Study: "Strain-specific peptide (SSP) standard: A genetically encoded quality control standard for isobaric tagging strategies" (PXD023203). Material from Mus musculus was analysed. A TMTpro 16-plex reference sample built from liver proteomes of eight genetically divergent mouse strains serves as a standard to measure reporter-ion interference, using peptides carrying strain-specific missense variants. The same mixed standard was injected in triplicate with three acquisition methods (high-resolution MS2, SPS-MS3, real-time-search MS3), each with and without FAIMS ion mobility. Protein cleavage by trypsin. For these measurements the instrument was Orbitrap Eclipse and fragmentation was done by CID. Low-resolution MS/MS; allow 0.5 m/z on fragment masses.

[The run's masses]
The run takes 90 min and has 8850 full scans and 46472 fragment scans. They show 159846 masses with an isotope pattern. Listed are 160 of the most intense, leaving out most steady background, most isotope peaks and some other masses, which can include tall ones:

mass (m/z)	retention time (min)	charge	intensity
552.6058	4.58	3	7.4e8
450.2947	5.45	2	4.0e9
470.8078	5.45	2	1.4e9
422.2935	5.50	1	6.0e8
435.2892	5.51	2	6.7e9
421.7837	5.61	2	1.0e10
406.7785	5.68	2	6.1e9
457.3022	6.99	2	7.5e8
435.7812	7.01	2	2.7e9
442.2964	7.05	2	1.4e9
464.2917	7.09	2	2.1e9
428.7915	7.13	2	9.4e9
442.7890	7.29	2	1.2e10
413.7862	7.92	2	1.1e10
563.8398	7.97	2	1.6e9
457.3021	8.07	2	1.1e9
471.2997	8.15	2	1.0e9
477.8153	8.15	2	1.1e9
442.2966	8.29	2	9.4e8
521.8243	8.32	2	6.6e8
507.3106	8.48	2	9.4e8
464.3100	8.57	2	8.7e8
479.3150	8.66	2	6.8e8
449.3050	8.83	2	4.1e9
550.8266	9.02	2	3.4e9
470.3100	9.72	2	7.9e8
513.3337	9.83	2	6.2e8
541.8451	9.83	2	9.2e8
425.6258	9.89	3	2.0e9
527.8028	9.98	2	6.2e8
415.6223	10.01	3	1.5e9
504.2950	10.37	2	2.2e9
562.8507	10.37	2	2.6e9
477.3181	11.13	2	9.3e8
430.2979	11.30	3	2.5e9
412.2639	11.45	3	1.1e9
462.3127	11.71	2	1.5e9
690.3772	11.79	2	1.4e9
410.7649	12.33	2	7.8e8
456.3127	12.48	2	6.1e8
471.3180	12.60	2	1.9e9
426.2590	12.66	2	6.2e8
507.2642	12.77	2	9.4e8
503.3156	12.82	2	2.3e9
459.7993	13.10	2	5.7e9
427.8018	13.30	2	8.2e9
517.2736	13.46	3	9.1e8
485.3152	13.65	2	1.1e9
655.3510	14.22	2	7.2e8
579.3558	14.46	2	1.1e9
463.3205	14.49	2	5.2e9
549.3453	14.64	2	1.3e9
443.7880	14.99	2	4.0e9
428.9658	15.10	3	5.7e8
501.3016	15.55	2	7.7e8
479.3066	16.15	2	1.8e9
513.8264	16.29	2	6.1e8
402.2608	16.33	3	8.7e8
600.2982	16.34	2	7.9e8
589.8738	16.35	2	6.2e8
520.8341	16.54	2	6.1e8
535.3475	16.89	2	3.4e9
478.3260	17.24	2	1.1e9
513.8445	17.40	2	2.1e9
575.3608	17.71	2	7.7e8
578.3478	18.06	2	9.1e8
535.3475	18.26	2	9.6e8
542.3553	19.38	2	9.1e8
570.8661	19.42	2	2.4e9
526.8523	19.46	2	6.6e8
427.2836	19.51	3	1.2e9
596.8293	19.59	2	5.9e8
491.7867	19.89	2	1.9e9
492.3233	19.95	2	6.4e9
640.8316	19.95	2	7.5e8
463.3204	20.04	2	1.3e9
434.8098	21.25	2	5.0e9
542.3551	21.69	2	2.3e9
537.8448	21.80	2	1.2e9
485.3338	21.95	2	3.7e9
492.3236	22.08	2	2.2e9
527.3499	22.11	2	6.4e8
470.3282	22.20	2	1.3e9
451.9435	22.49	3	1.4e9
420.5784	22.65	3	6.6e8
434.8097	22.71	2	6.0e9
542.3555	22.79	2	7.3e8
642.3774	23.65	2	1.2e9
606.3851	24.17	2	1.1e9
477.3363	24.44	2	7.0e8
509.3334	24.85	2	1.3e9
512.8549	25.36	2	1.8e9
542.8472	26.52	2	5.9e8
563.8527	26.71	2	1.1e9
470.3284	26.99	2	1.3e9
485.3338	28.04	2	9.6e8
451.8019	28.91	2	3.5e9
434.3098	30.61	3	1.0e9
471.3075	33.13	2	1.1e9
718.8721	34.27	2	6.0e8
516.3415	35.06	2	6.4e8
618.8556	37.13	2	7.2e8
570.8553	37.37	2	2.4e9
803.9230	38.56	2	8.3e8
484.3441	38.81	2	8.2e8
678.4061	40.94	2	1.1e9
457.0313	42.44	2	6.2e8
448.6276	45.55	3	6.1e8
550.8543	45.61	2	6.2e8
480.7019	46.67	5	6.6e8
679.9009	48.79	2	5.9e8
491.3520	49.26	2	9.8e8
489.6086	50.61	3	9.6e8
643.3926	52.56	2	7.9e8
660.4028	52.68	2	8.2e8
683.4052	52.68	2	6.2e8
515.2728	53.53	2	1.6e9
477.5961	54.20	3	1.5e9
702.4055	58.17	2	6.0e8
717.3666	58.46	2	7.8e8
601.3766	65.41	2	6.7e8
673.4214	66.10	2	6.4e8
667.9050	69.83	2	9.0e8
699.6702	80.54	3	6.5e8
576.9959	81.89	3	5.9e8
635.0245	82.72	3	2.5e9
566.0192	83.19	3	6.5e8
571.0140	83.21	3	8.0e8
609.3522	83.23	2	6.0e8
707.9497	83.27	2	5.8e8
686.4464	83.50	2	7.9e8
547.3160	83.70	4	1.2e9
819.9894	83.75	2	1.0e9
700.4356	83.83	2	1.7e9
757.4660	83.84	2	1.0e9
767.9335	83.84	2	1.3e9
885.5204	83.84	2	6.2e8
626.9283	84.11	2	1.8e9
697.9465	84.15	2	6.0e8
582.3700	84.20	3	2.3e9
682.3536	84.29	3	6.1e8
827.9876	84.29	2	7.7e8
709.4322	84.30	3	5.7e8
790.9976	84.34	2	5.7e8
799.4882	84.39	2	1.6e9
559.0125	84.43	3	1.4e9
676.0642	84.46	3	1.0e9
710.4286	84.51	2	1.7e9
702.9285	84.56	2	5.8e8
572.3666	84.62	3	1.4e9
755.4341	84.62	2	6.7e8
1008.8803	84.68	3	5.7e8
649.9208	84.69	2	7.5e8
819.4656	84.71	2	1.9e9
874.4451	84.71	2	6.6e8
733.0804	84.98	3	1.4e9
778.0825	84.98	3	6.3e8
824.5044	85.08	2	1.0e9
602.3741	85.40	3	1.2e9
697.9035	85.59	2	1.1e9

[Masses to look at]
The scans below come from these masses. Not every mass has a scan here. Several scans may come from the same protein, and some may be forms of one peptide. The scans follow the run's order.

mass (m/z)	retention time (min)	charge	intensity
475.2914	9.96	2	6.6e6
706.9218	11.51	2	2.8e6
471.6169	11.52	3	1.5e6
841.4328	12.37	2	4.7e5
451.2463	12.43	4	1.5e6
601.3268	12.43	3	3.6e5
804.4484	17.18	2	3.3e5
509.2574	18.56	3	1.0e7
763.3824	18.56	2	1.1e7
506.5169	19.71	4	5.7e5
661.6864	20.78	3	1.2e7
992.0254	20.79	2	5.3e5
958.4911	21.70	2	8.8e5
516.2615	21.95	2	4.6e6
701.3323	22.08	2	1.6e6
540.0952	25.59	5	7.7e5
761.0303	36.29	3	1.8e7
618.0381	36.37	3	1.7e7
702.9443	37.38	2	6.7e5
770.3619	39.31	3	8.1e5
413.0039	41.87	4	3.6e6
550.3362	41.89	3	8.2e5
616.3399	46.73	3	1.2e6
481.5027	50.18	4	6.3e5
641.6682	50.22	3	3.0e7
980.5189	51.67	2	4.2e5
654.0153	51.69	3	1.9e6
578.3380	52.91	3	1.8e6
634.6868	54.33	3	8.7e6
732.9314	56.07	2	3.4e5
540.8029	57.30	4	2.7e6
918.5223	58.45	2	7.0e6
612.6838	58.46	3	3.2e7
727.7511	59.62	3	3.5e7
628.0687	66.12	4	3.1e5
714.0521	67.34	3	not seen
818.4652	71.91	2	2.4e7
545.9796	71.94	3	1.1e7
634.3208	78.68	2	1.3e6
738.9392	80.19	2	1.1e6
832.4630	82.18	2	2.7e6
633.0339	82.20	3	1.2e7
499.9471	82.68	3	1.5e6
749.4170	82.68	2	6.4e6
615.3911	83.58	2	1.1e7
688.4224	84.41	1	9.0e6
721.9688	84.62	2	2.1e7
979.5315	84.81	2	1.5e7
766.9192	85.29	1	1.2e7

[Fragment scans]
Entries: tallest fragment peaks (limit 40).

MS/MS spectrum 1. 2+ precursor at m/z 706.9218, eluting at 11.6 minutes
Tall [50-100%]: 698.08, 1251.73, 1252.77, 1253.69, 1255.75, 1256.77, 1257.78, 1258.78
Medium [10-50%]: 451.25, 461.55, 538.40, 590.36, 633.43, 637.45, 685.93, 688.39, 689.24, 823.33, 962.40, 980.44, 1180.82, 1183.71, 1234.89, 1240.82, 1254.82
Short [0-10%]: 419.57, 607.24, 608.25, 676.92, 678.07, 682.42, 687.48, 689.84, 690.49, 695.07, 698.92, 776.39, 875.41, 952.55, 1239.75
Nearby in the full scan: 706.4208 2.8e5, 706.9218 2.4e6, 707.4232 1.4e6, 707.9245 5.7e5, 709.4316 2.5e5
Fragment assignments:
- y1, 451.25
- b1, 461.55
- y2, 538.40
- b2, 590.36
- y3, 637.45
- b3-H2O, 687.48
- b3-NH3, 688.39
- y4-H2O, 690.49
- precursor-H2O^2, 698.08
- b4, 776.39
- y5, 823.33
- b5, 875.41
- y6, 952.55
- b6, 962.40
Putative IDs:
  (+304.21)-REDAVSK(+304.21) (prob. 0.95)
Protein: Translocon-associated protein subunit gamma (Ssr3, Q9DCF9)

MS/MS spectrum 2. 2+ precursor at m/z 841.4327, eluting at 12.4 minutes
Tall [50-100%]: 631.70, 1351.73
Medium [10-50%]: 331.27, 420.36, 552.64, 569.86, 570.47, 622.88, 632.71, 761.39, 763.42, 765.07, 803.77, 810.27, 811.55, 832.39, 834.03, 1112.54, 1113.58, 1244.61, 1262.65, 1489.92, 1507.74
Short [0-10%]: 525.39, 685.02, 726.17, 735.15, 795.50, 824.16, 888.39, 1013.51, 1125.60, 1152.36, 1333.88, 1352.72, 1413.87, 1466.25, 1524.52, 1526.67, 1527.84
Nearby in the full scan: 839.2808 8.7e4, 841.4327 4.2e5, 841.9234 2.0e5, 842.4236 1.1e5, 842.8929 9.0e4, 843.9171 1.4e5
Fragment assignments:
- y2, 331.27
- b1, 420.36
- y12-H2O^2, 622.88
- y12^2, 631.70
- precursor-H2O^2, 832.39
- y8-NH3, 888.39
- y12-H2O, 1244.61
- y12, 1262.65
- b11, 1351.73
- b11 M+1, 1352.72
- b12-H2O, 1489.92
- b12, 1507.74
Putative IDs:
  (+304.21)-DAAQSSPAFGDRR (prob. 0.90)
Protein: Delta-aminolevulinic acid dehydratase (Alad, P10518)

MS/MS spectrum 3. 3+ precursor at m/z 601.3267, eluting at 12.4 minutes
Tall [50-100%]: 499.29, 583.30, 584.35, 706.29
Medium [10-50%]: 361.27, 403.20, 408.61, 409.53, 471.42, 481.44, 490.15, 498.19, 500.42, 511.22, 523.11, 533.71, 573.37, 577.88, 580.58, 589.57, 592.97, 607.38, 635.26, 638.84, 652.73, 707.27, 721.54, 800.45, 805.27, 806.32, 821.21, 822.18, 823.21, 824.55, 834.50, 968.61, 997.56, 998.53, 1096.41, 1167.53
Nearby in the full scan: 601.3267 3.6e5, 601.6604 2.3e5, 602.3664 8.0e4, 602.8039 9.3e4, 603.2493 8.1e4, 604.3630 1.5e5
Fragment assignments:
- y3, 361.27
- y7-H2O^2, 408.61
- b10^3, 481.44
- y8-H2O^2, 490.15
- y4, 498.19
- y8^2, 499.29
- b8^2, 584.35
- b3, 607.38
- y5, 635.26
- b9^2, 652.73
- y6 or b4, 706.29
- b10^2, 721.54
- b5, 805.27
- b5 M+1, 806.32
- y7, 834.50
- b6, 968.61
- y8, 997.56
- y8 M+1, 998.53
- y9 or b7, 1096.41
- b8, 1167.53
Putative IDs:
  (+304.21)-STNVVYQAHHVSR (prob. 0.99)
Protein: Bifunctional 3'-phosphoadenosine 5'-phosphosulfate synthase 2 (Papss2, O88428)

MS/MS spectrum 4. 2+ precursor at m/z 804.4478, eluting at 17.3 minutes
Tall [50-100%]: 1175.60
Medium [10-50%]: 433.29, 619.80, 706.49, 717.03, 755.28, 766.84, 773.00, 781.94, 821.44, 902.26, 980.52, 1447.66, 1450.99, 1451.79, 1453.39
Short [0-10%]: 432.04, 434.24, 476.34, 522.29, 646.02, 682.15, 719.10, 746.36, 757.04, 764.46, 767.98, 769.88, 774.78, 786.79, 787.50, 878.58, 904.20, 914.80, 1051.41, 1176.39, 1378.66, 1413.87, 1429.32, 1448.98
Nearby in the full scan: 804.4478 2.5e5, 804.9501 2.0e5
Fragment assignments:
- b1, 433.29
- y2, 522.29
- y4, 706.49
- b5, 787.50
- y5, 821.44
- y9, 1175.60
Putative IDs:
  (+304.21)-QPGAEDSPAK(+304.21) (prob. 0.99)
Protein: Sphingosine-1-phosphate phosphatase 1 (Sgpp1, Q9JI99)

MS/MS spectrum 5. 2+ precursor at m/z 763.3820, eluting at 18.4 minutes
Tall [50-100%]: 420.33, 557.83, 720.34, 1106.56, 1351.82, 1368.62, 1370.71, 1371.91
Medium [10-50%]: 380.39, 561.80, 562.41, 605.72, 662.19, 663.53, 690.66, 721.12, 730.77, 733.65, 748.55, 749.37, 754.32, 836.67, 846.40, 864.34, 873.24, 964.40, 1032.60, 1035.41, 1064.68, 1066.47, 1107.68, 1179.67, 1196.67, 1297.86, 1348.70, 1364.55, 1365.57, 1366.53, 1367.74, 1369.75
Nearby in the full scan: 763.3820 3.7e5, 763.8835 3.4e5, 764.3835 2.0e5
Compared with scan 2, the neutral mass is about 156.10 Da lighter. Shared peaks include scan 2's b1 and b11. Shifted by that mass: that scan's y12 to 1106.56 (y11 here).
Fragment assignments:
- b1, 420.33
- b3, 562.41
- y6, 662.19
- b4, 690.66
- precursor-H2O^2, 754.32
- y8, 836.67
- b6-H2O, 846.40
- b6, 864.34
- y9, 964.40
- b8, 1032.60
- y10, 1035.41
- y11, 1106.56
- y11 M+1, 1107.68
- b9, 1179.67
- b11, 1351.82
Putative IDs:
  (+304.21)-DAAQSSPAFGDR (prob. 0.99)
Protein: Delta-aminolevulinic acid dehydratase (Alad, P10518)

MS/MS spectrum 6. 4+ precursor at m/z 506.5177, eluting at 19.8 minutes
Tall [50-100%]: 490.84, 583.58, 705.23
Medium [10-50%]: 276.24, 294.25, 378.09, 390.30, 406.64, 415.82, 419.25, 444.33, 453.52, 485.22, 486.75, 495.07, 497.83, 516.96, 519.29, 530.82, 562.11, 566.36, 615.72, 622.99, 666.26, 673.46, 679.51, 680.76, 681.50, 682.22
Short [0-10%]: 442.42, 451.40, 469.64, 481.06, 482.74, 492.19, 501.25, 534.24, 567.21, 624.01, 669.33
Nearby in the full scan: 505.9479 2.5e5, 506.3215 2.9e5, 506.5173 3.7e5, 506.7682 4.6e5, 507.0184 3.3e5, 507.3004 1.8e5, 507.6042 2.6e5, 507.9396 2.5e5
Fragment assignments:
- y2, 276.24
- b1, 419.25
- y8^2, 482.74
- y4-H2O, 501.25
- y4, 519.29
- b7^2, 530.82
- b8^2, 566.36
- b13^3, 583.58
- b9^2, 622.99
- y5, 666.26
- b10^2, 679.51
- y12^2, 705.23
Putative IDs:
  (+304.21)-NPVHNGHALLM(+15.99)QDTR (prob. 0.99)
Protein: Bifunctional 3'-phosphoadenosine 5'-phosphosulfate synthase 2 (Papss2, O88428)

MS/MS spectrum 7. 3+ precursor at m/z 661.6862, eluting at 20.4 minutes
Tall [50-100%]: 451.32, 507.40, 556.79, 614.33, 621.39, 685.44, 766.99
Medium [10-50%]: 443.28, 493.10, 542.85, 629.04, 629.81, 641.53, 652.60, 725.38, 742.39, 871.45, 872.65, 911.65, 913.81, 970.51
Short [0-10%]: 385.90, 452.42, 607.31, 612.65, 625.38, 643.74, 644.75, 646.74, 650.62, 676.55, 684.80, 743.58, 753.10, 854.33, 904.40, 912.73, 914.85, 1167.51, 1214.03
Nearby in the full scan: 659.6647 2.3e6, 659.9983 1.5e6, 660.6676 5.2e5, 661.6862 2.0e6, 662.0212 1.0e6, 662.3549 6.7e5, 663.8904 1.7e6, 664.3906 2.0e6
Fragment assignments:
- b4^2, 385.90
- b5^2, 443.28
- y1, 451.32
- y1 M+1, 452.42
- b6^2, 507.40
- b7^2, 556.79
- y7^2, 607.31
- y2, 614.33
- b8^2, 621.39
- b9-H2O^2, 676.55
- b9^2, 685.44
- y3-NH3, 725.38
- y3, 742.39
- y3 M+1, 743.58
- b10^2, 766.99
- y4-NH3, 854.33
- y4, 871.45
- y5, 970.51
Putative IDs:
  (+304.21)-AQHEDQVEQYK(+304.21) (prob. 0.99)
Protein: Prelamin-A/C (Lmna, P48678)

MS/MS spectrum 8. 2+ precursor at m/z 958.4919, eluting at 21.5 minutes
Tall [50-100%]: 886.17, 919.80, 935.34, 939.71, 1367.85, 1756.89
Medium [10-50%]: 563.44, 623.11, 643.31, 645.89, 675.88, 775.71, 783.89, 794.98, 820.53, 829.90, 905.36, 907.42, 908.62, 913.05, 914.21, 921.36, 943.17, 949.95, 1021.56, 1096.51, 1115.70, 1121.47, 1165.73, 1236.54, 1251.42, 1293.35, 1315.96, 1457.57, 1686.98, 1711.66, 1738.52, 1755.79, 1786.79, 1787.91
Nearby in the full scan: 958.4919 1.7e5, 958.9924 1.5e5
Fragment assignments: no assignments
Putative IDs: no confident match

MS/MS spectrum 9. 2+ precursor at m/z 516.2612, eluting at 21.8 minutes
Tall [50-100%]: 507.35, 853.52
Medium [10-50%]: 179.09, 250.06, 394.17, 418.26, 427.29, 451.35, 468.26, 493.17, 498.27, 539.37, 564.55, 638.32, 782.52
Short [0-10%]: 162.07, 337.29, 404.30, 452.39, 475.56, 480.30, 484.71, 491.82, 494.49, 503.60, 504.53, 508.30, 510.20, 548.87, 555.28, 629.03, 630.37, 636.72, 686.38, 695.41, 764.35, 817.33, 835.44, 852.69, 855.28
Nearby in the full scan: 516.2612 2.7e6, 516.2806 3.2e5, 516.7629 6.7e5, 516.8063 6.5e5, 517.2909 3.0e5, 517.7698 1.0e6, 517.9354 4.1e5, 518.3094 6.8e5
Fragment assignments:
- y1-NH3, 162.07
- y1, 179.09
- y2, 250.06
- y3, 337.29
- y4, 394.17
- b1, 468.26
- y5, 493.17
- precursor-H2O^2, 507.35
- b2, 539.37
- b3, 638.32
- b4, 695.41
- b5, 782.52
- b6-H2O, 835.44
- b6, 853.52
Putative IDs:
  (+304.21)-YAVGSAC(+57.02) (prob. 0.99)
Protein: 3-ketoacyl-CoA thiolase, mitochondrial (Acaa2, Q8BWT1)

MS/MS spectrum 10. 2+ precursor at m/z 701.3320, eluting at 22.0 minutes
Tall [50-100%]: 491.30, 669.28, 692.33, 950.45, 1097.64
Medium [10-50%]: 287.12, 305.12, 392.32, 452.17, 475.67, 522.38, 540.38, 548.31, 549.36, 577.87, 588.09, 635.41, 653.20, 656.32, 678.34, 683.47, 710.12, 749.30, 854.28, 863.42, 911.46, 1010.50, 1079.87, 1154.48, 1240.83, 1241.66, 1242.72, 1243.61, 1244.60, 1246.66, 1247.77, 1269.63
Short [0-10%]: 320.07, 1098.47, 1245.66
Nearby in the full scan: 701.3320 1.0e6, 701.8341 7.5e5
Fragment assignments:
- y3-H2O, 287.12
- y3, 305.12
- b1, 392.32
- y4, 452.17
- b2, 491.30
- b3, 548.31
- y7, 653.20
- y8, 710.12
- b6, 749.30
- y10, 854.28
- b8, 863.42
- y11, 911.46
- b9, 950.45
- y12, 1010.50
- b10, 1097.64
- b10 M+1, 1098.47
- b11, 1154.48
- b12, 1269.63
Putative IDs:
  (+304.21)-SVGGSGGGSFGDN (prob. 0.99)
Protein: Prelamin-A/C (Lmna, P48678)

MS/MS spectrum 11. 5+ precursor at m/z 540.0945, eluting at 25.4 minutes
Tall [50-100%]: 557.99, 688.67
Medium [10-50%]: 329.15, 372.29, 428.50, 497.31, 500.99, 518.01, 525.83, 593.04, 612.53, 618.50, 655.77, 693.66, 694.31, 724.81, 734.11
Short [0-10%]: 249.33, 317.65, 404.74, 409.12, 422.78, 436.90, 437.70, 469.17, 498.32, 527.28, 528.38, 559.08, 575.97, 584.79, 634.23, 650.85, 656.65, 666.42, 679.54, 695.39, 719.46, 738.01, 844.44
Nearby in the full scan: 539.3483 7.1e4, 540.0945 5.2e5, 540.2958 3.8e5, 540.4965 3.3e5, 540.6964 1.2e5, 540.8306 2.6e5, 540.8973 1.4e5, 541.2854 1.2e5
Fragment assignments:
- y5^2, 249.33
- y6^2, 317.65
- y3, 329.15
- y8^2, 422.78
- b6^2, 436.90
- y5, 497.31
- y5 M+1, 498.32
- b7^2, 500.99
- y14^3, 528.38
- b8^2, 557.99
- b13^3, 575.97
- y11^2, 612.53
- b14^3, 618.50
- y6, 634.23
- b15^3, 650.85
- b10^2, 655.77
- b16^3, 688.67
- y12^2, 694.31
- y8, 844.44
Putative IDs:
  (+304.21)-RPAGSVQNPVYHNQPLHPAPGR (prob. 0.99)
Protein: Epidermal growth factor receptor (Egfr, Q01279)

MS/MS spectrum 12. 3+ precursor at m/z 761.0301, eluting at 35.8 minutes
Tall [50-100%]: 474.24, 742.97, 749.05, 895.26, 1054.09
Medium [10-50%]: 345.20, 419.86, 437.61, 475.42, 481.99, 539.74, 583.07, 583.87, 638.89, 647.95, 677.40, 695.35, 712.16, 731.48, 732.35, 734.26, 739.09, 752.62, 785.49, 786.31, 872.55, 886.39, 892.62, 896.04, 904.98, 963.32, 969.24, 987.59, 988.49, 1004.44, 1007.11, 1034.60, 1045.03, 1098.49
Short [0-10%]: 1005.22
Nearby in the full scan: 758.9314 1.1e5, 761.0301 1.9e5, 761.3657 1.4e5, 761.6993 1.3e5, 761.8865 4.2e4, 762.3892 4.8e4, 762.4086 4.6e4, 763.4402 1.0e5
Fragment assignments:
- y3, 345.20
- y4, 474.24
- y4 M+1, 475.42
- b10-H2O^2, 638.89
- b10^2, 647.95
- b3, 677.40
- y13^2, 695.35
- b4, 734.26
- b12^2, 749.05
- y7, 785.49
- y7 M+1, 786.31
- y8, 872.55
- b16^2, 969.24
- y9, 987.59
- y9 M+1, 988.49
- b17^2, 1004.44
- b18-H2O^2, 1045.03
- b18^2, 1054.09
Putative IDs:
  (+304.21)-DEQGSAADSEDSPTIEAVR (prob. 0.99)
Protein: Delta-aminolevulinic acid dehydratase (Alad, P10518)

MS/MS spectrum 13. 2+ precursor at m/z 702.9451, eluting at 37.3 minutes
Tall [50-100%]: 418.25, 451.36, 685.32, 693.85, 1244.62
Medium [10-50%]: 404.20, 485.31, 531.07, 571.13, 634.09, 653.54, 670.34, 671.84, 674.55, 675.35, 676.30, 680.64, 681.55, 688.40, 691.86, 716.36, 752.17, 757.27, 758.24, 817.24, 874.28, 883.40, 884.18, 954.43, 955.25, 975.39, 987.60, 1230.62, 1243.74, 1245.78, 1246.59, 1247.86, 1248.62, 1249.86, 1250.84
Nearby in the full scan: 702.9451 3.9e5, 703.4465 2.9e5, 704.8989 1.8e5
Fragment assignments:
- b1, 418.25
- y1, 451.36
- b2, 531.07
- precursor-H2O^2, 693.85
- b4, 716.36
- y4 or b5, 817.24
- y5, 874.28
- b6, 954.43
- y6, 987.60
Putative IDs:
  (+304.21)-ILGQTHK(+304.21) (prob. 0.95)
Protein: Glucose-6-phosphatase catalytic subunit 1 (G6pc1, P35576)

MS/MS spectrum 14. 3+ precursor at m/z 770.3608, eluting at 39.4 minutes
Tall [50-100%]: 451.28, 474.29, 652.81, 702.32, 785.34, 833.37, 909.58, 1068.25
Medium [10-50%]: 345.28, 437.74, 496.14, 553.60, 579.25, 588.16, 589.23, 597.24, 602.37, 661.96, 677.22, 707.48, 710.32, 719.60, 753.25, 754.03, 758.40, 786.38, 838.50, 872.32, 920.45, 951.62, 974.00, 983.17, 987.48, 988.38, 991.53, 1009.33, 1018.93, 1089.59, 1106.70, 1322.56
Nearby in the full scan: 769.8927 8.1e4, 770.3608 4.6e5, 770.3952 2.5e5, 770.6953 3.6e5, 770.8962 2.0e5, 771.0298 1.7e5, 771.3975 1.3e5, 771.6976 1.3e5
Against scan 12, this peptide measures about 27.99 Da heavier. Shared peaks include that scan's b3, y3, y4, y7, y8 and y9. Moved by the same mass, divided by the ion's charge: scan 12's b10^2 to 661.96, b16^2 to 983.17, b17^2 to 1018.93, b18^2 to 1068.25.
Fragment assignments:
- y3, 345.28
- y4, 474.29
- b9-H2O^2, 588.16
- b9^2, 597.24
- y11^2, 602.37
- b10-H2O^2, 652.81
- b10^2, 661.96
- b3, 677.22
- b11-H2O^2, 710.32
- b11^2, 719.60
- y7, 785.34
- y8, 872.32
- b15-H2O^2, 909.58
- b6, 920.45
- b16-H2O^2, 974.00
- b16^2, 983.17
- y9, 987.48
- y9 M+1, 988.38
- b7, 991.53
- b17^2, 1018.93
- b18^2, 1068.25
- b8-NH3, 1089.59
- b8, 1106.70
- b10, 1322.56
Putative IDs:
  (+304.21)-DEQGS(+27.99)AADSEDSPTIEAVR (prob. 0.85)
  another sequence or form (prob. 0.15)
Protein: Delta-aminolevulinic acid dehydratase (Alad, P10518)

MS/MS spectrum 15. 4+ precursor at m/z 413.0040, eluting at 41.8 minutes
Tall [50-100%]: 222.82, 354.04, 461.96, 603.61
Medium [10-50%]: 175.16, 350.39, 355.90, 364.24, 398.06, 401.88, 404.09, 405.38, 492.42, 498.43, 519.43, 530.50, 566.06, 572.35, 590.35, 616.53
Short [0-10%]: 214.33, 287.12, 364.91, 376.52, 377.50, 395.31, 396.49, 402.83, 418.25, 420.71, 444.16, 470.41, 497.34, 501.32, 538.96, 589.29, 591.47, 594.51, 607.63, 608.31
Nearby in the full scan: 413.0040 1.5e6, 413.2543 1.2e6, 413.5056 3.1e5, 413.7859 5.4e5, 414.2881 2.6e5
Fragment assignments:
- y1, 175.16
- y3^2, 222.82
- y8^3, 354.04
- y5^2, 355.90
- b4^2, 364.24
- y6^2, 405.38
- b1, 418.25
- b5^2, 420.71
- y3, 444.16
- y7^2, 461.96
- b6^2, 470.41
- b10^3, 492.42
- b2-H2O, 501.32
- b2, 519.43
- y8^2, 530.50
- b7^2, 538.96
- y9^2, 566.06
- b3-H2O, 572.35
- b3, 590.35
- b3 M+1, 591.47
- b8^2, 603.61
- y10^2, 616.53
Putative IDs:
  (+304.21)-ITAHLVHELRR (prob. 0.99)
Protein: 3-ketoacyl-CoA thiolase, mitochondrial (Acaa2, Q8BWT1)

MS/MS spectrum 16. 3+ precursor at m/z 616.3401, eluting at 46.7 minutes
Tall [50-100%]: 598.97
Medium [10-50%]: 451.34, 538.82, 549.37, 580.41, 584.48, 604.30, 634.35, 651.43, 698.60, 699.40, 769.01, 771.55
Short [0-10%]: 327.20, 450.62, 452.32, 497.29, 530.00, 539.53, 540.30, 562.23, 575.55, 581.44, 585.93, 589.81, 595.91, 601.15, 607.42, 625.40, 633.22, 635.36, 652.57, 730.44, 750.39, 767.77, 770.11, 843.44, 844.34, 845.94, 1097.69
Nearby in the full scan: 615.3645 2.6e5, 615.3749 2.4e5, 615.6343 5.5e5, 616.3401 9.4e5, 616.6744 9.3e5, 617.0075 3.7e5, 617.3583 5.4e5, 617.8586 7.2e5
Fragment assignments:
- y1, 451.34
- y1 M+1, 452.32
- y7^2, 538.82
- b7-H2O^2, 540.30
- b7^2, 549.37
- y2, 580.41
- y2 M+1, 581.44
- b8^2, 598.97
- b9-H2O^2, 625.40
- b9^2, 634.35
- y3, 651.43
- y3 M+1, 652.57
- b10^2, 698.60
- y4, 750.39
- b4, 771.55
- b7, 1097.69
Putative IDs:
  (+304.21)-DSYTPTQVAEK(+304.21) (prob. 0.99)
Protein: Glutamine-dependent NAD(+) synthetase (Nadsyn1, Q711T7)

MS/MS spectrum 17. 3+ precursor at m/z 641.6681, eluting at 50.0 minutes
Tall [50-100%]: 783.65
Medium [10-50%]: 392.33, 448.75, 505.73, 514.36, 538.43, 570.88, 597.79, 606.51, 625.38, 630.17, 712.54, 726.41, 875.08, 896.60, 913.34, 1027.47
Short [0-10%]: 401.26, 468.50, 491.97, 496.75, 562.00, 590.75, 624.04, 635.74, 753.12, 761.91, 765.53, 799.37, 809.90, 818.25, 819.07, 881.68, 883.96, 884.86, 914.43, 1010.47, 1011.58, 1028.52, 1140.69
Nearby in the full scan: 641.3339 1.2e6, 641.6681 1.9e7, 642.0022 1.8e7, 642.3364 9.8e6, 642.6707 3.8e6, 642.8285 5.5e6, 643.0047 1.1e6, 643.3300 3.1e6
Fragment assignments:
- y7^2, 392.33
- y3, 401.26
- y8^2, 448.75
- b1, 468.50
- y9^2, 505.73
- b6^2, 514.36
- y4, 538.43
- b7-H2O^2, 562.00
- b7^2, 570.88
- y11^2, 606.51
- y5, 625.38
- b3, 712.54
- y6, 726.41
- b11^2, 761.91
- y7-H2O, 765.53
- y7, 783.65
- b4, 799.37
- b13^2, 875.08
- y8, 896.60
- b5, 913.34
- b5 M+1, 914.43
- b6, 1027.47
- b6 M+1, 1028.52
- b7, 1140.69
Putative IDs:
  (+304.21)-YEDSNNLGTSHLLR (prob. 0.99)
Protein: Cytochrome b-c1 complex subunit 2, mitochondrial (Uqcrc2, Q9DB77)

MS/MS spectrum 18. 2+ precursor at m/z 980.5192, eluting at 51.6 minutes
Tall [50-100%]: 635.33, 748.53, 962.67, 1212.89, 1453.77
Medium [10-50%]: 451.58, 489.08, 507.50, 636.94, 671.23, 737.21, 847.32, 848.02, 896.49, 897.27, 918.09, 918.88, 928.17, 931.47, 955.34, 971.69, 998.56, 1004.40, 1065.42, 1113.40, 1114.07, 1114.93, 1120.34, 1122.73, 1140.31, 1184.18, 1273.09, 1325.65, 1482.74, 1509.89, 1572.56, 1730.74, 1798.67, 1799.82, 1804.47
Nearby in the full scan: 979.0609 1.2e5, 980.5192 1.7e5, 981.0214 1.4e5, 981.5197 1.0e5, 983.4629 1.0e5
Fragment assignments:
- y1, 451.58
- b2, 507.50
- b4, 635.33
- b5, 748.53
- b6, 847.32
- b7, 962.67
- precursor-H2O^2, 971.69
- y7, 998.56
- b8, 1065.42
- y8, 1113.40
- b9, 1122.73
- y9, 1212.89
- y10, 1325.65
- y12, 1453.77
- b13, 1509.89
Putative IDs:
  (+304.21)-SDGALVDCGTSAQK(+304.21) (prob. 0.99)
Protein: Sepiapterin reductase (Spr, Q64105)

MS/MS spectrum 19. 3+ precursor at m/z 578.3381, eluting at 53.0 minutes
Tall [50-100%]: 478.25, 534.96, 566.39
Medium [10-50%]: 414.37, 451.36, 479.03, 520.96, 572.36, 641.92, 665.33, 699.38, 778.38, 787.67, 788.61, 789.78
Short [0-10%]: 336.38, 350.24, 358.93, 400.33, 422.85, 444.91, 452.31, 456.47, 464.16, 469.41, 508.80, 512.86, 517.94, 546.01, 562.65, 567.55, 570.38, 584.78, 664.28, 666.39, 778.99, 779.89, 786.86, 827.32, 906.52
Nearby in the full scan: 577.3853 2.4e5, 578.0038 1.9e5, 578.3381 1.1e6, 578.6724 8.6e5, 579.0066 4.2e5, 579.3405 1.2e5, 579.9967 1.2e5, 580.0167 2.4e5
Fragment assignments:
- b3^2, 350.24
- b4^2, 414.37
- y1, 451.36
- y1 M+1, 452.31
- b5^2, 478.25
- y6-H2O^2, 508.80
- y6^2, 517.94
- b6^2, 534.96
- y2, 566.39
- y2 M+1, 567.55
- precursor-H2O^3, 572.36
- b8^2, 641.92
- y3, 665.33
- y3 M+1, 666.39
- b3, 699.38
- y4, 778.38
- b4, 827.32
- y5, 906.52
Putative IDs:
  (+304.21)-AWHQQLVDK(+304.21) (prob. 0.99)
Protein: Thymidine phosphorylase (Tymp, Q99N42)

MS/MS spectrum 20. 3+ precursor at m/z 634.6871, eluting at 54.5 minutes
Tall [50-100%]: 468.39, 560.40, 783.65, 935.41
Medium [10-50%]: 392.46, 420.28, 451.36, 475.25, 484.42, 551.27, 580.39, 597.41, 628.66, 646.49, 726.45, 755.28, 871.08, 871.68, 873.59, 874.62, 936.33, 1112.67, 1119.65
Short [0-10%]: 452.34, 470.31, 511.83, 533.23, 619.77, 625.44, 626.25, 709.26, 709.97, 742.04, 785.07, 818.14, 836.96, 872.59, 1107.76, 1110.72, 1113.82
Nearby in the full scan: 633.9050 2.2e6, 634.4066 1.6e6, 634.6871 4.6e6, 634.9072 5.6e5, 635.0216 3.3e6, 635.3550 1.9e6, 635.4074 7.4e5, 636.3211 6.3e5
Fragment assignments:
- b4^2, 392.46
- b1, 420.28
- y1, 451.36
- y1 M+1, 452.34
- y5^2, 468.39
- b6-H2O^2, 475.25
- b6^2, 484.42
- y6^2, 511.83
- y7^2, 560.40
- y2, 580.39
- b8^2, 597.41
- y8-H2O^2, 619.77
- b3, 646.49
- b10^2, 726.45
- y10^2, 742.04
- b4, 783.65
- y5, 935.41
- y5 M+1, 936.33
- y7, 1119.65
Putative IDs:
  (+304.21)-DLLHPSPEEEK(+304.21) (prob. 0.99)
Protein: Small ribosomal subunit protein eS27 (Rps27, Q6ZWU9)

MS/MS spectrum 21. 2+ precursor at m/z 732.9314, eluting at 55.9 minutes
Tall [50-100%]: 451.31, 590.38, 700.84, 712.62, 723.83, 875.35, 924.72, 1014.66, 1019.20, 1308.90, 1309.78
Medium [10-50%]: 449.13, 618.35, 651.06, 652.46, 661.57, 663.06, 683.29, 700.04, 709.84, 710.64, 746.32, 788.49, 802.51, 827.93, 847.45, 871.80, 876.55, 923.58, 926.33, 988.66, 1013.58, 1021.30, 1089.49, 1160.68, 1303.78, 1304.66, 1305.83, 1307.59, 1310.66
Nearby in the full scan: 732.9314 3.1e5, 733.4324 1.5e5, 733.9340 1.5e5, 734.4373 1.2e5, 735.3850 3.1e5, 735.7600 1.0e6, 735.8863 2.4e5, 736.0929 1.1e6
Fragment assignments:
- a2, 449.13
- y1, 451.31
- b3, 590.38
- precursor-H2O^2, 723.83
- b5, 802.51
- y5, 875.35
- y6, 988.66
- b7, 1014.66
- y7, 1089.49
Putative IDs:
  (+304.21)-ATLPS(+27.99)PDK(+304.21) (prob. 0.85)
  another sequence or form (prob. 0.15)
Protein: Ubiquitin-like modifier-activating enzyme 1 (Uba1, Q02053)

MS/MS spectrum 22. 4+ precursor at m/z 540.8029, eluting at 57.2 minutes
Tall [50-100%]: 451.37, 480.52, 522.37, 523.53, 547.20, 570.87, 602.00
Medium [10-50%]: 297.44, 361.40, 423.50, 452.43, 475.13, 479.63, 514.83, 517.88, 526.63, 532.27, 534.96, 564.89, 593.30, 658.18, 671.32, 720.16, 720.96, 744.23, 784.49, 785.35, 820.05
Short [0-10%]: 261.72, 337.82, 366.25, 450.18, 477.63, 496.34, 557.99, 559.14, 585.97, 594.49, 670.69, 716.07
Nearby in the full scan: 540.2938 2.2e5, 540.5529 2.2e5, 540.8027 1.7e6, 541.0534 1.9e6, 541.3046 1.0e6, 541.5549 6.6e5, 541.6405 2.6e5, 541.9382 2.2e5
Fragment assignments:
- y2^2, 261.72
- b4^2, 337.82
- y4^2, 361.40
- y1, 451.37
- y1 M+1, 452.43
- b2, 475.13
- b7^2 or y6^2, 479.63
- y2, 522.37
- b8^2, 523.53
- y3, 593.30
- y3 M+1, 594.49
- y9^2, 602.00
- y10^2, 658.18
- b11^2, 670.69
- b12^2, 720.16
- y12^2, 744.23
- b13^2, 784.49
- b14^2, 820.05
Putative IDs:
  (+304.21)-AVAQGNLSSADVQAAK(+304.21) plus a sodium ion in place of a proton (+21.982 Da), site not determined (prob. 0.90)
Protein: Cytochrome b-c1 complex subunit 2, mitochondrial (Uqcrc2, Q9DB77)

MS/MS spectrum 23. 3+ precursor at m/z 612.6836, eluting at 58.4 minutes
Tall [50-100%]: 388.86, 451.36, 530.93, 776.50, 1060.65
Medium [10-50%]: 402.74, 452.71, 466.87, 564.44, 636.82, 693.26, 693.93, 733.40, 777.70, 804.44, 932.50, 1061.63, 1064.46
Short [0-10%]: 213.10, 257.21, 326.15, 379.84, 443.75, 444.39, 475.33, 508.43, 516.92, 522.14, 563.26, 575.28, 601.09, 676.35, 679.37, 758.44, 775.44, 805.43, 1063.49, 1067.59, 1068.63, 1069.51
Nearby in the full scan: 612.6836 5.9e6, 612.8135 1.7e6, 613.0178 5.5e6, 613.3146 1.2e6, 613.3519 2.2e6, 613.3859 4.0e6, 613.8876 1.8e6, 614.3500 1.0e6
Fragment assignments:
- y4^2, 388.86
- b5^2, 402.74
- y5-H2O^2, 443.75
- y1, 451.36
- y5^2, 452.71
- b6^2, 466.87
- y6^2, 516.92
- b7^2, 530.93
- b2, 563.26
- y2, 564.44
- b9^2, 636.82
- b3, 676.35
- y3, 679.37
- b4, 733.40
- y4-H2O, 758.44
- y4, 776.50
- b5, 804.44
- b5 M+1, 805.43
- b6, 932.50
- b7, 1060.65
- b7 M+1, 1061.63
Putative IDs:
  (+304.21)-EELGAQQPDLK(+304.21) (prob. 0.99)
Protein: Sepiapterin reductase (Spr, Q64105)

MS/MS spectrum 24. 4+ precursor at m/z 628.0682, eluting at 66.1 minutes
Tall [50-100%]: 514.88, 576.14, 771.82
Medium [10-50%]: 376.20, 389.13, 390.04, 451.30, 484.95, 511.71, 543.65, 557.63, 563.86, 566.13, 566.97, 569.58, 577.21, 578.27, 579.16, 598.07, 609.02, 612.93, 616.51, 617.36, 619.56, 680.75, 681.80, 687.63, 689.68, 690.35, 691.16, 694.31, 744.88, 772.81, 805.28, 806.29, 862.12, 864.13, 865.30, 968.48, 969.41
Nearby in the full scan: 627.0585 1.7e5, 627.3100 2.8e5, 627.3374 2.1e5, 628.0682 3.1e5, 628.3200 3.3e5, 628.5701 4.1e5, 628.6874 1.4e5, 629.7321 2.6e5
Fragment assignments:
- b1, 376.20
- y1, 451.30
- b6^2, 484.95
- y10^3, 514.88
- y7^2, 576.14
- b9^2, 680.75
- b4, 690.35
- b4 M+1, 691.16
- b10^2, 744.88
- y10^2, 771.82
- b5, 805.28
- b6, 968.48
Putative IDs:
  (+304.21)-AC(+57.02)GPDYYEVEEDGIRK(+304.21) (prob. 0.99)
Protein: Epidermal growth factor receptor (Egfr, Q01279)

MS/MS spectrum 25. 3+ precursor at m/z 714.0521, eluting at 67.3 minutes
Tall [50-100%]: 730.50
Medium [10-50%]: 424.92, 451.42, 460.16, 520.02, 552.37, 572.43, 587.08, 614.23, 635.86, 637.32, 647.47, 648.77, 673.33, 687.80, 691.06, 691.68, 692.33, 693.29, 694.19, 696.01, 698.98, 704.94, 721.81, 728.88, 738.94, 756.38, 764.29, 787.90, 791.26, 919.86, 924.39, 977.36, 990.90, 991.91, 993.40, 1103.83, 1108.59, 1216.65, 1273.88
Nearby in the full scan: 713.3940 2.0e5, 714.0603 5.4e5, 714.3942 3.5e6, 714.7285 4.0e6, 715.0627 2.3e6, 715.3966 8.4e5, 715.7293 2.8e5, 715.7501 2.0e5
Fragment assignments:
- b3, 647.47
- y8, 730.50
- b7, 919.86
- y10, 924.39
- b9, 1103.83
- y12, 1108.59
- b10, 1216.65
- b11, 1273.88
Putative IDs:
  (+304.21)-T(+27.99)NVSGGAIALGHPLGGSGSR (prob. 0.30)
  (+304.21)-TNVS(+27.99)GGAIALGHPLGGSGSR (prob. 0.05)
  another sequence or form (prob. 0.65)
Protein: 3-ketoacyl-CoA thiolase, mitochondrial (Acaa2, Q8BWT1), if the peptide is right

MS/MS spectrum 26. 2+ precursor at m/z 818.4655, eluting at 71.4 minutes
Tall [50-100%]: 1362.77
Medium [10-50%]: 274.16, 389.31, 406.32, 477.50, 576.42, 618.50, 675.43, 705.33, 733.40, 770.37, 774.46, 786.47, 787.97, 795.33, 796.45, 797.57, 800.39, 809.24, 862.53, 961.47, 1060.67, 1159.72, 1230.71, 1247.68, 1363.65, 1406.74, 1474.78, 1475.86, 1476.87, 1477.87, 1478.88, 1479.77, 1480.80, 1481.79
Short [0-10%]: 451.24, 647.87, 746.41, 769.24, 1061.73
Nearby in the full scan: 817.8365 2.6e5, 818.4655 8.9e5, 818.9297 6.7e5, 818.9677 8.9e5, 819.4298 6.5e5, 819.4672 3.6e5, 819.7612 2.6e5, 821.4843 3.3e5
Fragment assignments:
- y2, 274.16
- y3, 389.31
- b1, 406.32
- b2, 477.50
- b3, 576.42
- b4, 675.43
- a5, 746.41
- b5, 774.46
- y8, 862.53
- y9, 961.47
- y10, 1060.67
- y10 M+1, 1061.73
- y11, 1159.72
- y12, 1230.71
- b10, 1247.68
- b11, 1362.77
- b11 M+1, 1363.65
Putative IDs:
  (+304.21)-TAVVVGTVTDDVR (prob. 0.99)
Protein: Large ribosomal subunit protein eL18 (Rpl18, P35980)

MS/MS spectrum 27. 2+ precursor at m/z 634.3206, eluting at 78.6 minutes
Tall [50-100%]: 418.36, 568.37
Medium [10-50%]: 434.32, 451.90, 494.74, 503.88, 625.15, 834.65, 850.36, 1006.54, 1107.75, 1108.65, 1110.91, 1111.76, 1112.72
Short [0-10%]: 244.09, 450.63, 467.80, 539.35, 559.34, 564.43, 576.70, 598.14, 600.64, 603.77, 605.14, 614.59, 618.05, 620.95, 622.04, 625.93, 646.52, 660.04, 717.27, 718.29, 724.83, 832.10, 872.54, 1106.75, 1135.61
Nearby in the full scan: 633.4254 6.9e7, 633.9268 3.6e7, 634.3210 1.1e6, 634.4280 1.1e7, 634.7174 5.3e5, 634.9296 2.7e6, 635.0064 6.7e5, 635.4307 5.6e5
Fragment assignments:
- y2-H2O, 244.09
- b1, 418.36
- y4, 434.32
- precursor-H2O^2, 625.15
- b3, 646.52
- y8, 850.36
- b7, 1006.54
- b8, 1135.61
Putative IDs:
  (+304.21)-LPMGMTAEN (prob. 0.99)
Protein: 3-ketoacyl-CoA thiolase, mitochondrial (Acaa2, Q8BWT1)

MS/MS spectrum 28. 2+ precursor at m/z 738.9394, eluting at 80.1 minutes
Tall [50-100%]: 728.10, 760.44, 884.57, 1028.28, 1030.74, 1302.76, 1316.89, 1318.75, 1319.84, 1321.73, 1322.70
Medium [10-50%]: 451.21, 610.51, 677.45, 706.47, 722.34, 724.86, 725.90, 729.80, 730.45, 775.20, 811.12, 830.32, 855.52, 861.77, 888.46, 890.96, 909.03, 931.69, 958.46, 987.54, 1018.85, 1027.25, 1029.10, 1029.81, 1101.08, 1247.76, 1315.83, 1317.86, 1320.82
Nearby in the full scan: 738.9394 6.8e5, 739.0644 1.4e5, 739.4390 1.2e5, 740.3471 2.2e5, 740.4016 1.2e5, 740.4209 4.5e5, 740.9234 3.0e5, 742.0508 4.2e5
Fragment assignments:
- precursor-H2O^2, 729.80
- y8, 830.32
- b6, 888.46
- y9, 958.46
- b7, 987.54
- b10, 1302.76
Putative IDs:
  (+304.21)-TLQGALVLSDR (prob. 0.90)
Protein: Thymidine phosphorylase (Tymp, Q99N42)

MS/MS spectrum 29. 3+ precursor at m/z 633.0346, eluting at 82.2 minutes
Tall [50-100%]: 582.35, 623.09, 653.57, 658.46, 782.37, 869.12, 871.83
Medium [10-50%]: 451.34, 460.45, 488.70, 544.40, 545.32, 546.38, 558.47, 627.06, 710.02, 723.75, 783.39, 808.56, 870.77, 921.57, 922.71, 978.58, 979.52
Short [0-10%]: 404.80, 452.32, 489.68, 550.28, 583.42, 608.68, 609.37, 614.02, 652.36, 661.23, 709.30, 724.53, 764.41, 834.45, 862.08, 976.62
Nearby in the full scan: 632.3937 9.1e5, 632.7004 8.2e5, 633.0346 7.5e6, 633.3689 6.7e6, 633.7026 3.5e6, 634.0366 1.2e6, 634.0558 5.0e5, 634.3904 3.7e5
Fragment assignments:
- b4^2, 404.80
- y1, 451.34
- y5^2, 460.45
- y6^2, 488.70
- b7^2, 558.47
- y2, 582.35
- y2 M+1, 583.42
- b8-H2O^2, 614.02
- b8^2, 623.09
- precursor-H2O^3, 627.06
- y3, 653.57
- b9^2, 658.46
- b3, 709.30
- y4-H2O, 764.41
- y4, 782.37
- y4 M+1, 783.39
- b4, 808.56
- b5, 921.57
- b5 M+1, 922.71
- y6, 976.62
- b6, 978.58
- b6 M+1, 979.52
Putative IDs:
  (+304.21)-QLYVLGHEAMK(+304.21) (prob. 0.99)
Protein: Ubiquitin-like modifier-activating enzyme 1 (Uba1, Q02053) (or a close relative)

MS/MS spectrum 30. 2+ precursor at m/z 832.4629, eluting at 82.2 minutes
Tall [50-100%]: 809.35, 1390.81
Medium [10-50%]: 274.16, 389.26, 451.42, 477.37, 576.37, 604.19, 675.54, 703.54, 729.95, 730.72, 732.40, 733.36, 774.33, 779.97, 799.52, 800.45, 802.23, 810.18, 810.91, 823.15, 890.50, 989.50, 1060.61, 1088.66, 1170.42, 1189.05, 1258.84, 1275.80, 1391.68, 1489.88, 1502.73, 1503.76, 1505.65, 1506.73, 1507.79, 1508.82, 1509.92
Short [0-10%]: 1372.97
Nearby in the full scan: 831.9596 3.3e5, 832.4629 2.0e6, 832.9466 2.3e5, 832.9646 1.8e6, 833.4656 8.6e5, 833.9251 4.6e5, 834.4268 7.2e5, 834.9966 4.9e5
Against scan 26, the neutral mass is about 27.99 Da heavier. Shared peaks include that scan's b2, b3, b4, y2 and y3. Moved by the same mass: scan 26's b10 to 1275.80, b11 to 1390.81, y8 to 890.50, y9 to 989.50, y10 to 1088.66.
Fragment assignments:
- y2, 274.16
- y3, 389.26
- b2, 477.37
- b3, 576.37
- b4, 675.54
- y6, 732.40
- y8, 890.50
- y9, 989.50
- y10, 1088.66
- y12, 1258.84
- b10, 1275.80
- b11, 1390.81
- b11 M+1, 1391.68
- b12, 1489.88
Putative IDs:
  (+304.21)-TAVVVGTVT(+27.99)DDVR (prob. 0.80)
  (+304.21)-TAVVVGT(+27.99)VTDDVR (prob. 0.05)
  another sequence or form (prob. 0.15)
Protein: Large ribosomal subunit protein eL18 (Rpl18, P35980)

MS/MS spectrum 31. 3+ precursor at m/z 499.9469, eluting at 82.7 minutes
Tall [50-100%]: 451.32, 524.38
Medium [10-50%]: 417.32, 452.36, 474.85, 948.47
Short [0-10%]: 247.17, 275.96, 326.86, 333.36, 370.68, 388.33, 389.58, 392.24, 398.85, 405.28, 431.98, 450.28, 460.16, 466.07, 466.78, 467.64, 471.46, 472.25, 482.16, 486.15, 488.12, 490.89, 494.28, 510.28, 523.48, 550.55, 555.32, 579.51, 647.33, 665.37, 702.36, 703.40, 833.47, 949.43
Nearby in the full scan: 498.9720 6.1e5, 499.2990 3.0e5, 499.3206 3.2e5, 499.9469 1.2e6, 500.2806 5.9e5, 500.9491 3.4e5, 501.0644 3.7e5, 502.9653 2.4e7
Fragment assignments:
- y3^2, 333.36
- b1, 392.24
- y4^2, 398.85
- b4^2, 417.32
- y1, 451.32
- y1 M+1, 452.36
- b5^2, 474.85
- b6^2, 524.38
- b2, 555.32
- y3, 665.37
- b3, 702.36
- b3 M+1, 703.40
- b4, 833.47
- b5, 948.47
- b5 M+1, 949.43
Putative IDs:
  (+304.21)-SYFMDVK(+304.21) (prob. 0.99)
Protein: Small ribosomal subunit protein eS27 (Rps27, Q6ZWU9) (or a close relative)

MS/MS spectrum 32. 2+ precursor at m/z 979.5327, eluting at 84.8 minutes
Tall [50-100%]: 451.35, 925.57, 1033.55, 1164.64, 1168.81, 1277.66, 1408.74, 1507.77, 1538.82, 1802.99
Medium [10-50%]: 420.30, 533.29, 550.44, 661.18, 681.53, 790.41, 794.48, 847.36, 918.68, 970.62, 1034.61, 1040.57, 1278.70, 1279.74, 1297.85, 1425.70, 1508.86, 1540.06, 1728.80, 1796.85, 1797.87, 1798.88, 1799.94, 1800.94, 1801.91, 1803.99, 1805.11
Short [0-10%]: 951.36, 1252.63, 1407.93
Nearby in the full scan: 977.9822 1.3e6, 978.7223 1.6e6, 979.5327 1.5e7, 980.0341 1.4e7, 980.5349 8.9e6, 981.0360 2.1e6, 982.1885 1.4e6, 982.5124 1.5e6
Fragment assignments:
- b1, 420.30
- y1, 451.35
- b2, 533.29
- y2, 550.44
- y3, 681.53
- b4, 790.41
- y4, 794.48
- b5, 847.36
- b6, 918.68
- y5, 925.57
- precursor-H2O^2, 970.62
- b7, 1033.55
- b7 M+1, 1034.61
- y6, 1040.57
- b8, 1164.64
- y8, 1168.81
- b9, 1277.66
- b9 M+1, 1278.70
- y9-H2O, 1279.74
- y9, 1297.85
- b10, 1408.74
- y10, 1425.70
- b11, 1507.77
- b11 M+1, 1508.86
- y11, 1538.82
Putative IDs:
  (+304.21)-DIQEGADMLMVK(+304.21) (prob. 0.99)
Protein: Delta-aminolevulinic acid dehydratase (Alad, P10518)

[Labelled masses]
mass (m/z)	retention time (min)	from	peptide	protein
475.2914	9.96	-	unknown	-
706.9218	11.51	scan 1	(+304.21)-REDAVSK(+304.21)	Ssr3
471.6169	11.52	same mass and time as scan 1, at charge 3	(+304.21)-REDAVSK(+304.21)	Ssr3
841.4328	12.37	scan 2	(+304.21)-DAAQSSPAFGDRR	Alad
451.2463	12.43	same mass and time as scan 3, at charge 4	(+304.21)-STNVVYQAHHVSR	Papss2
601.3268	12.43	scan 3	(+304.21)-STNVVYQAHHVSR	Papss2
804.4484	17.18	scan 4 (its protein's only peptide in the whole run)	(+304.21)-QPGAEDSPAK(+304.21)	Sgpp1 (rests on one peptide)
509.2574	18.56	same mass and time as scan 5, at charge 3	(+304.21)-DAAQSSPAFGDR	Alad
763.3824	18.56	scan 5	(+304.21)-DAAQSSPAFGDR	Alad
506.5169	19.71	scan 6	(+304.21)-NPVHNGHALLM(+15.99)QDTR	Papss2
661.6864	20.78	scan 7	(+304.21)-AQHEDQVEQYK(+304.21)	Lmna
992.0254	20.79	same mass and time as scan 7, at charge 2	(+304.21)-AQHEDQVEQYK(+304.21)	Lmna
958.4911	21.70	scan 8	unknown	-
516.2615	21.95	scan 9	(+304.21)-YAVGSAC(+57.02)	Acaa2
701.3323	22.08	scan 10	(+304.21)-SVGGSGGGSFGDN	Lmna
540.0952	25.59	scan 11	(+304.21)-RPAGSVQNPVYHNQPLHPAPGR	Egfr
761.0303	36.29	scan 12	(+304.21)-DEQGSAADSEDSPTIEAVR	Alad
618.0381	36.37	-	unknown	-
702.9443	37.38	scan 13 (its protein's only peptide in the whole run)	(+304.21)-ILGQTHK(+304.21)	G6pc1 (rests on one peptide)
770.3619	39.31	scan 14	(+304.21)-DEQGS(+27.99)AADSEDSPTIEAVR	Alad
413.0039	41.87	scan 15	(+304.21)-ITAHLVHELRR	Acaa2
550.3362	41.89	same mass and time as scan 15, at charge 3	(+304.21)-ITAHLVHELRR	Acaa2
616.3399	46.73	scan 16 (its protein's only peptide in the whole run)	(+304.21)-DSYTPTQVAEK(+304.21)	Nadsyn1 (rests on one peptide)
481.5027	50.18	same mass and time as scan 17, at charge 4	(+304.21)-YEDSNNLGTSHLLR	Uqcrc2
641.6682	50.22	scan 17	(+304.21)-YEDSNNLGTSHLLR	Uqcrc2
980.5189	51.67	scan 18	(+304.21)-SDGALVDCGTSAQK(+304.21)	Spr
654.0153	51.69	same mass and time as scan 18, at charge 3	(+304.21)-SDGALVDCGTSAQK(+304.21)	Spr
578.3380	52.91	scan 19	(+304.21)-AWHQQLVDK(+304.21)	Tymp
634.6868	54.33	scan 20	(+304.21)-DLLHPSPEEEK(+304.21)	Rps27
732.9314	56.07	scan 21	(+304.21)-ATLPS(+27.99)PDK(+304.21)	Uba1
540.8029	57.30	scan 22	(+304.21)-AVAQGNLSSADVQAAK(+304.21), carrying a sodium ion in place of a proton (+21.982 Da) at an undetermined site	Uqcrc2
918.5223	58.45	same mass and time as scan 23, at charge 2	(+304.21)-EELGAQQPDLK(+304.21)	Spr
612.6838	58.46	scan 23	(+304.21)-EELGAQQPDLK(+304.21)	Spr
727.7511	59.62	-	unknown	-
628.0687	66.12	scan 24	(+304.21)-AC(+57.02)GPDYYEVEEDGIRK(+304.21)	Egfr
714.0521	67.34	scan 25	(+304.21)-T(+27.99)NVSGGAIALGHPLGGSGSR (only a guess)	Acaa2, if the peptide is right
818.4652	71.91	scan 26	(+304.21)-TAVVVGTVTDDVR	Rpl18
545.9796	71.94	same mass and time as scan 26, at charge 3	(+304.21)-TAVVVGTVTDDVR	Rpl18
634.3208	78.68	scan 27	(+304.21)-LPMGMTAEN	Acaa2
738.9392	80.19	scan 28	(+304.21)-TLQGALVLSDR	Tymp
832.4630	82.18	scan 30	(+304.21)-TAVVVGTVT(+27.99)DDVR (site uncertain)	Rpl18
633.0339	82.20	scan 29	(+304.21)-QLYVLGHEAMK(+304.21)	Uba1 (or a close relative)
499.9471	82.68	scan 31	(+304.21)-SYFMDVK(+304.21)	Rps27 (or a close relative)
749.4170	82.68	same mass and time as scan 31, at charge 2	(+304.21)-SYFMDVK(+304.21)	Rps27 (or a close relative)
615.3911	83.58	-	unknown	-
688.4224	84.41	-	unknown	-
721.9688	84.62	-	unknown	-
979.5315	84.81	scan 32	(+304.21)-DIQEGADMLMVK(+304.21)	Alad
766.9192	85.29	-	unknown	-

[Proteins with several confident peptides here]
- Scans 2, 5, 12, 14 and 32: 4 peptides of Delta-aminolevulinic acid dehydratase (Alad, P10518). These scans cover residues 88-106, 210-222 and 241-252 of its 330 residues.
- Scans 3 and 6: 2 peptides of Bifunctional 3'-phosphoadenosine 5'-phosphosulfate synthase 2 (Papss2, O88428). These scans cover residues 16-28 and 418-432 of its 621 residues.
- Scans 7 and 10: 2 peptides of Prelamin-A/C (Lmna, P48678). These scans cover residues 250-260 and 629-641 of its 665 residues.
- Scans 9, 15 and 27: 3 peptides of 3-ketoacyl-CoA thiolase, mitochondrial (Acaa2, Q8BWT1). These scans cover residues 159-167, 361-371 and 376-382 of its 397 residues. Scan 25 may belong here too.
- Scans 11 and 24: 2 peptides of Epidermal growth factor receptor (Egfr, Q01279). These scans cover residues 310-325 and 1100-1121 of its 1210 residues.
- Scans 17 and 22: 2 peptides of Cytochrome b-c1 complex subunit 2, mitochondrial (Uqcrc2, Q9DB77). These scans cover residues 71-84 and 360-375 of its 453 residues.
- Scans 18 and 23: 2 peptides of Sepiapterin reductase (Spr, Q64105). These scans cover residues 53-63 and 228-241 of its 261 residues.
- Scans 19 and 28: 2 peptides of Thymidine phosphorylase (Tymp, Q99N42). These scans cover residues 93-101 and 440-450 of its 471 residues.
- Scans 20 and 31: 2 peptides of Small ribosomal subunit protein eS27 (Rps27, Q6ZWU9). These scans cover residues 6-16 and 30-36 of its 84 residues. 1 of the peptides could also come from a close relative.
- Scans 21 and 29: 2 peptides of Ubiquitin-like modifier-activating enzyme 1 (Uba1, Q02053). These scans cover residues 58-68 and 831-838 of its 1058 residues. 1 of the peptides could also come from a close relative.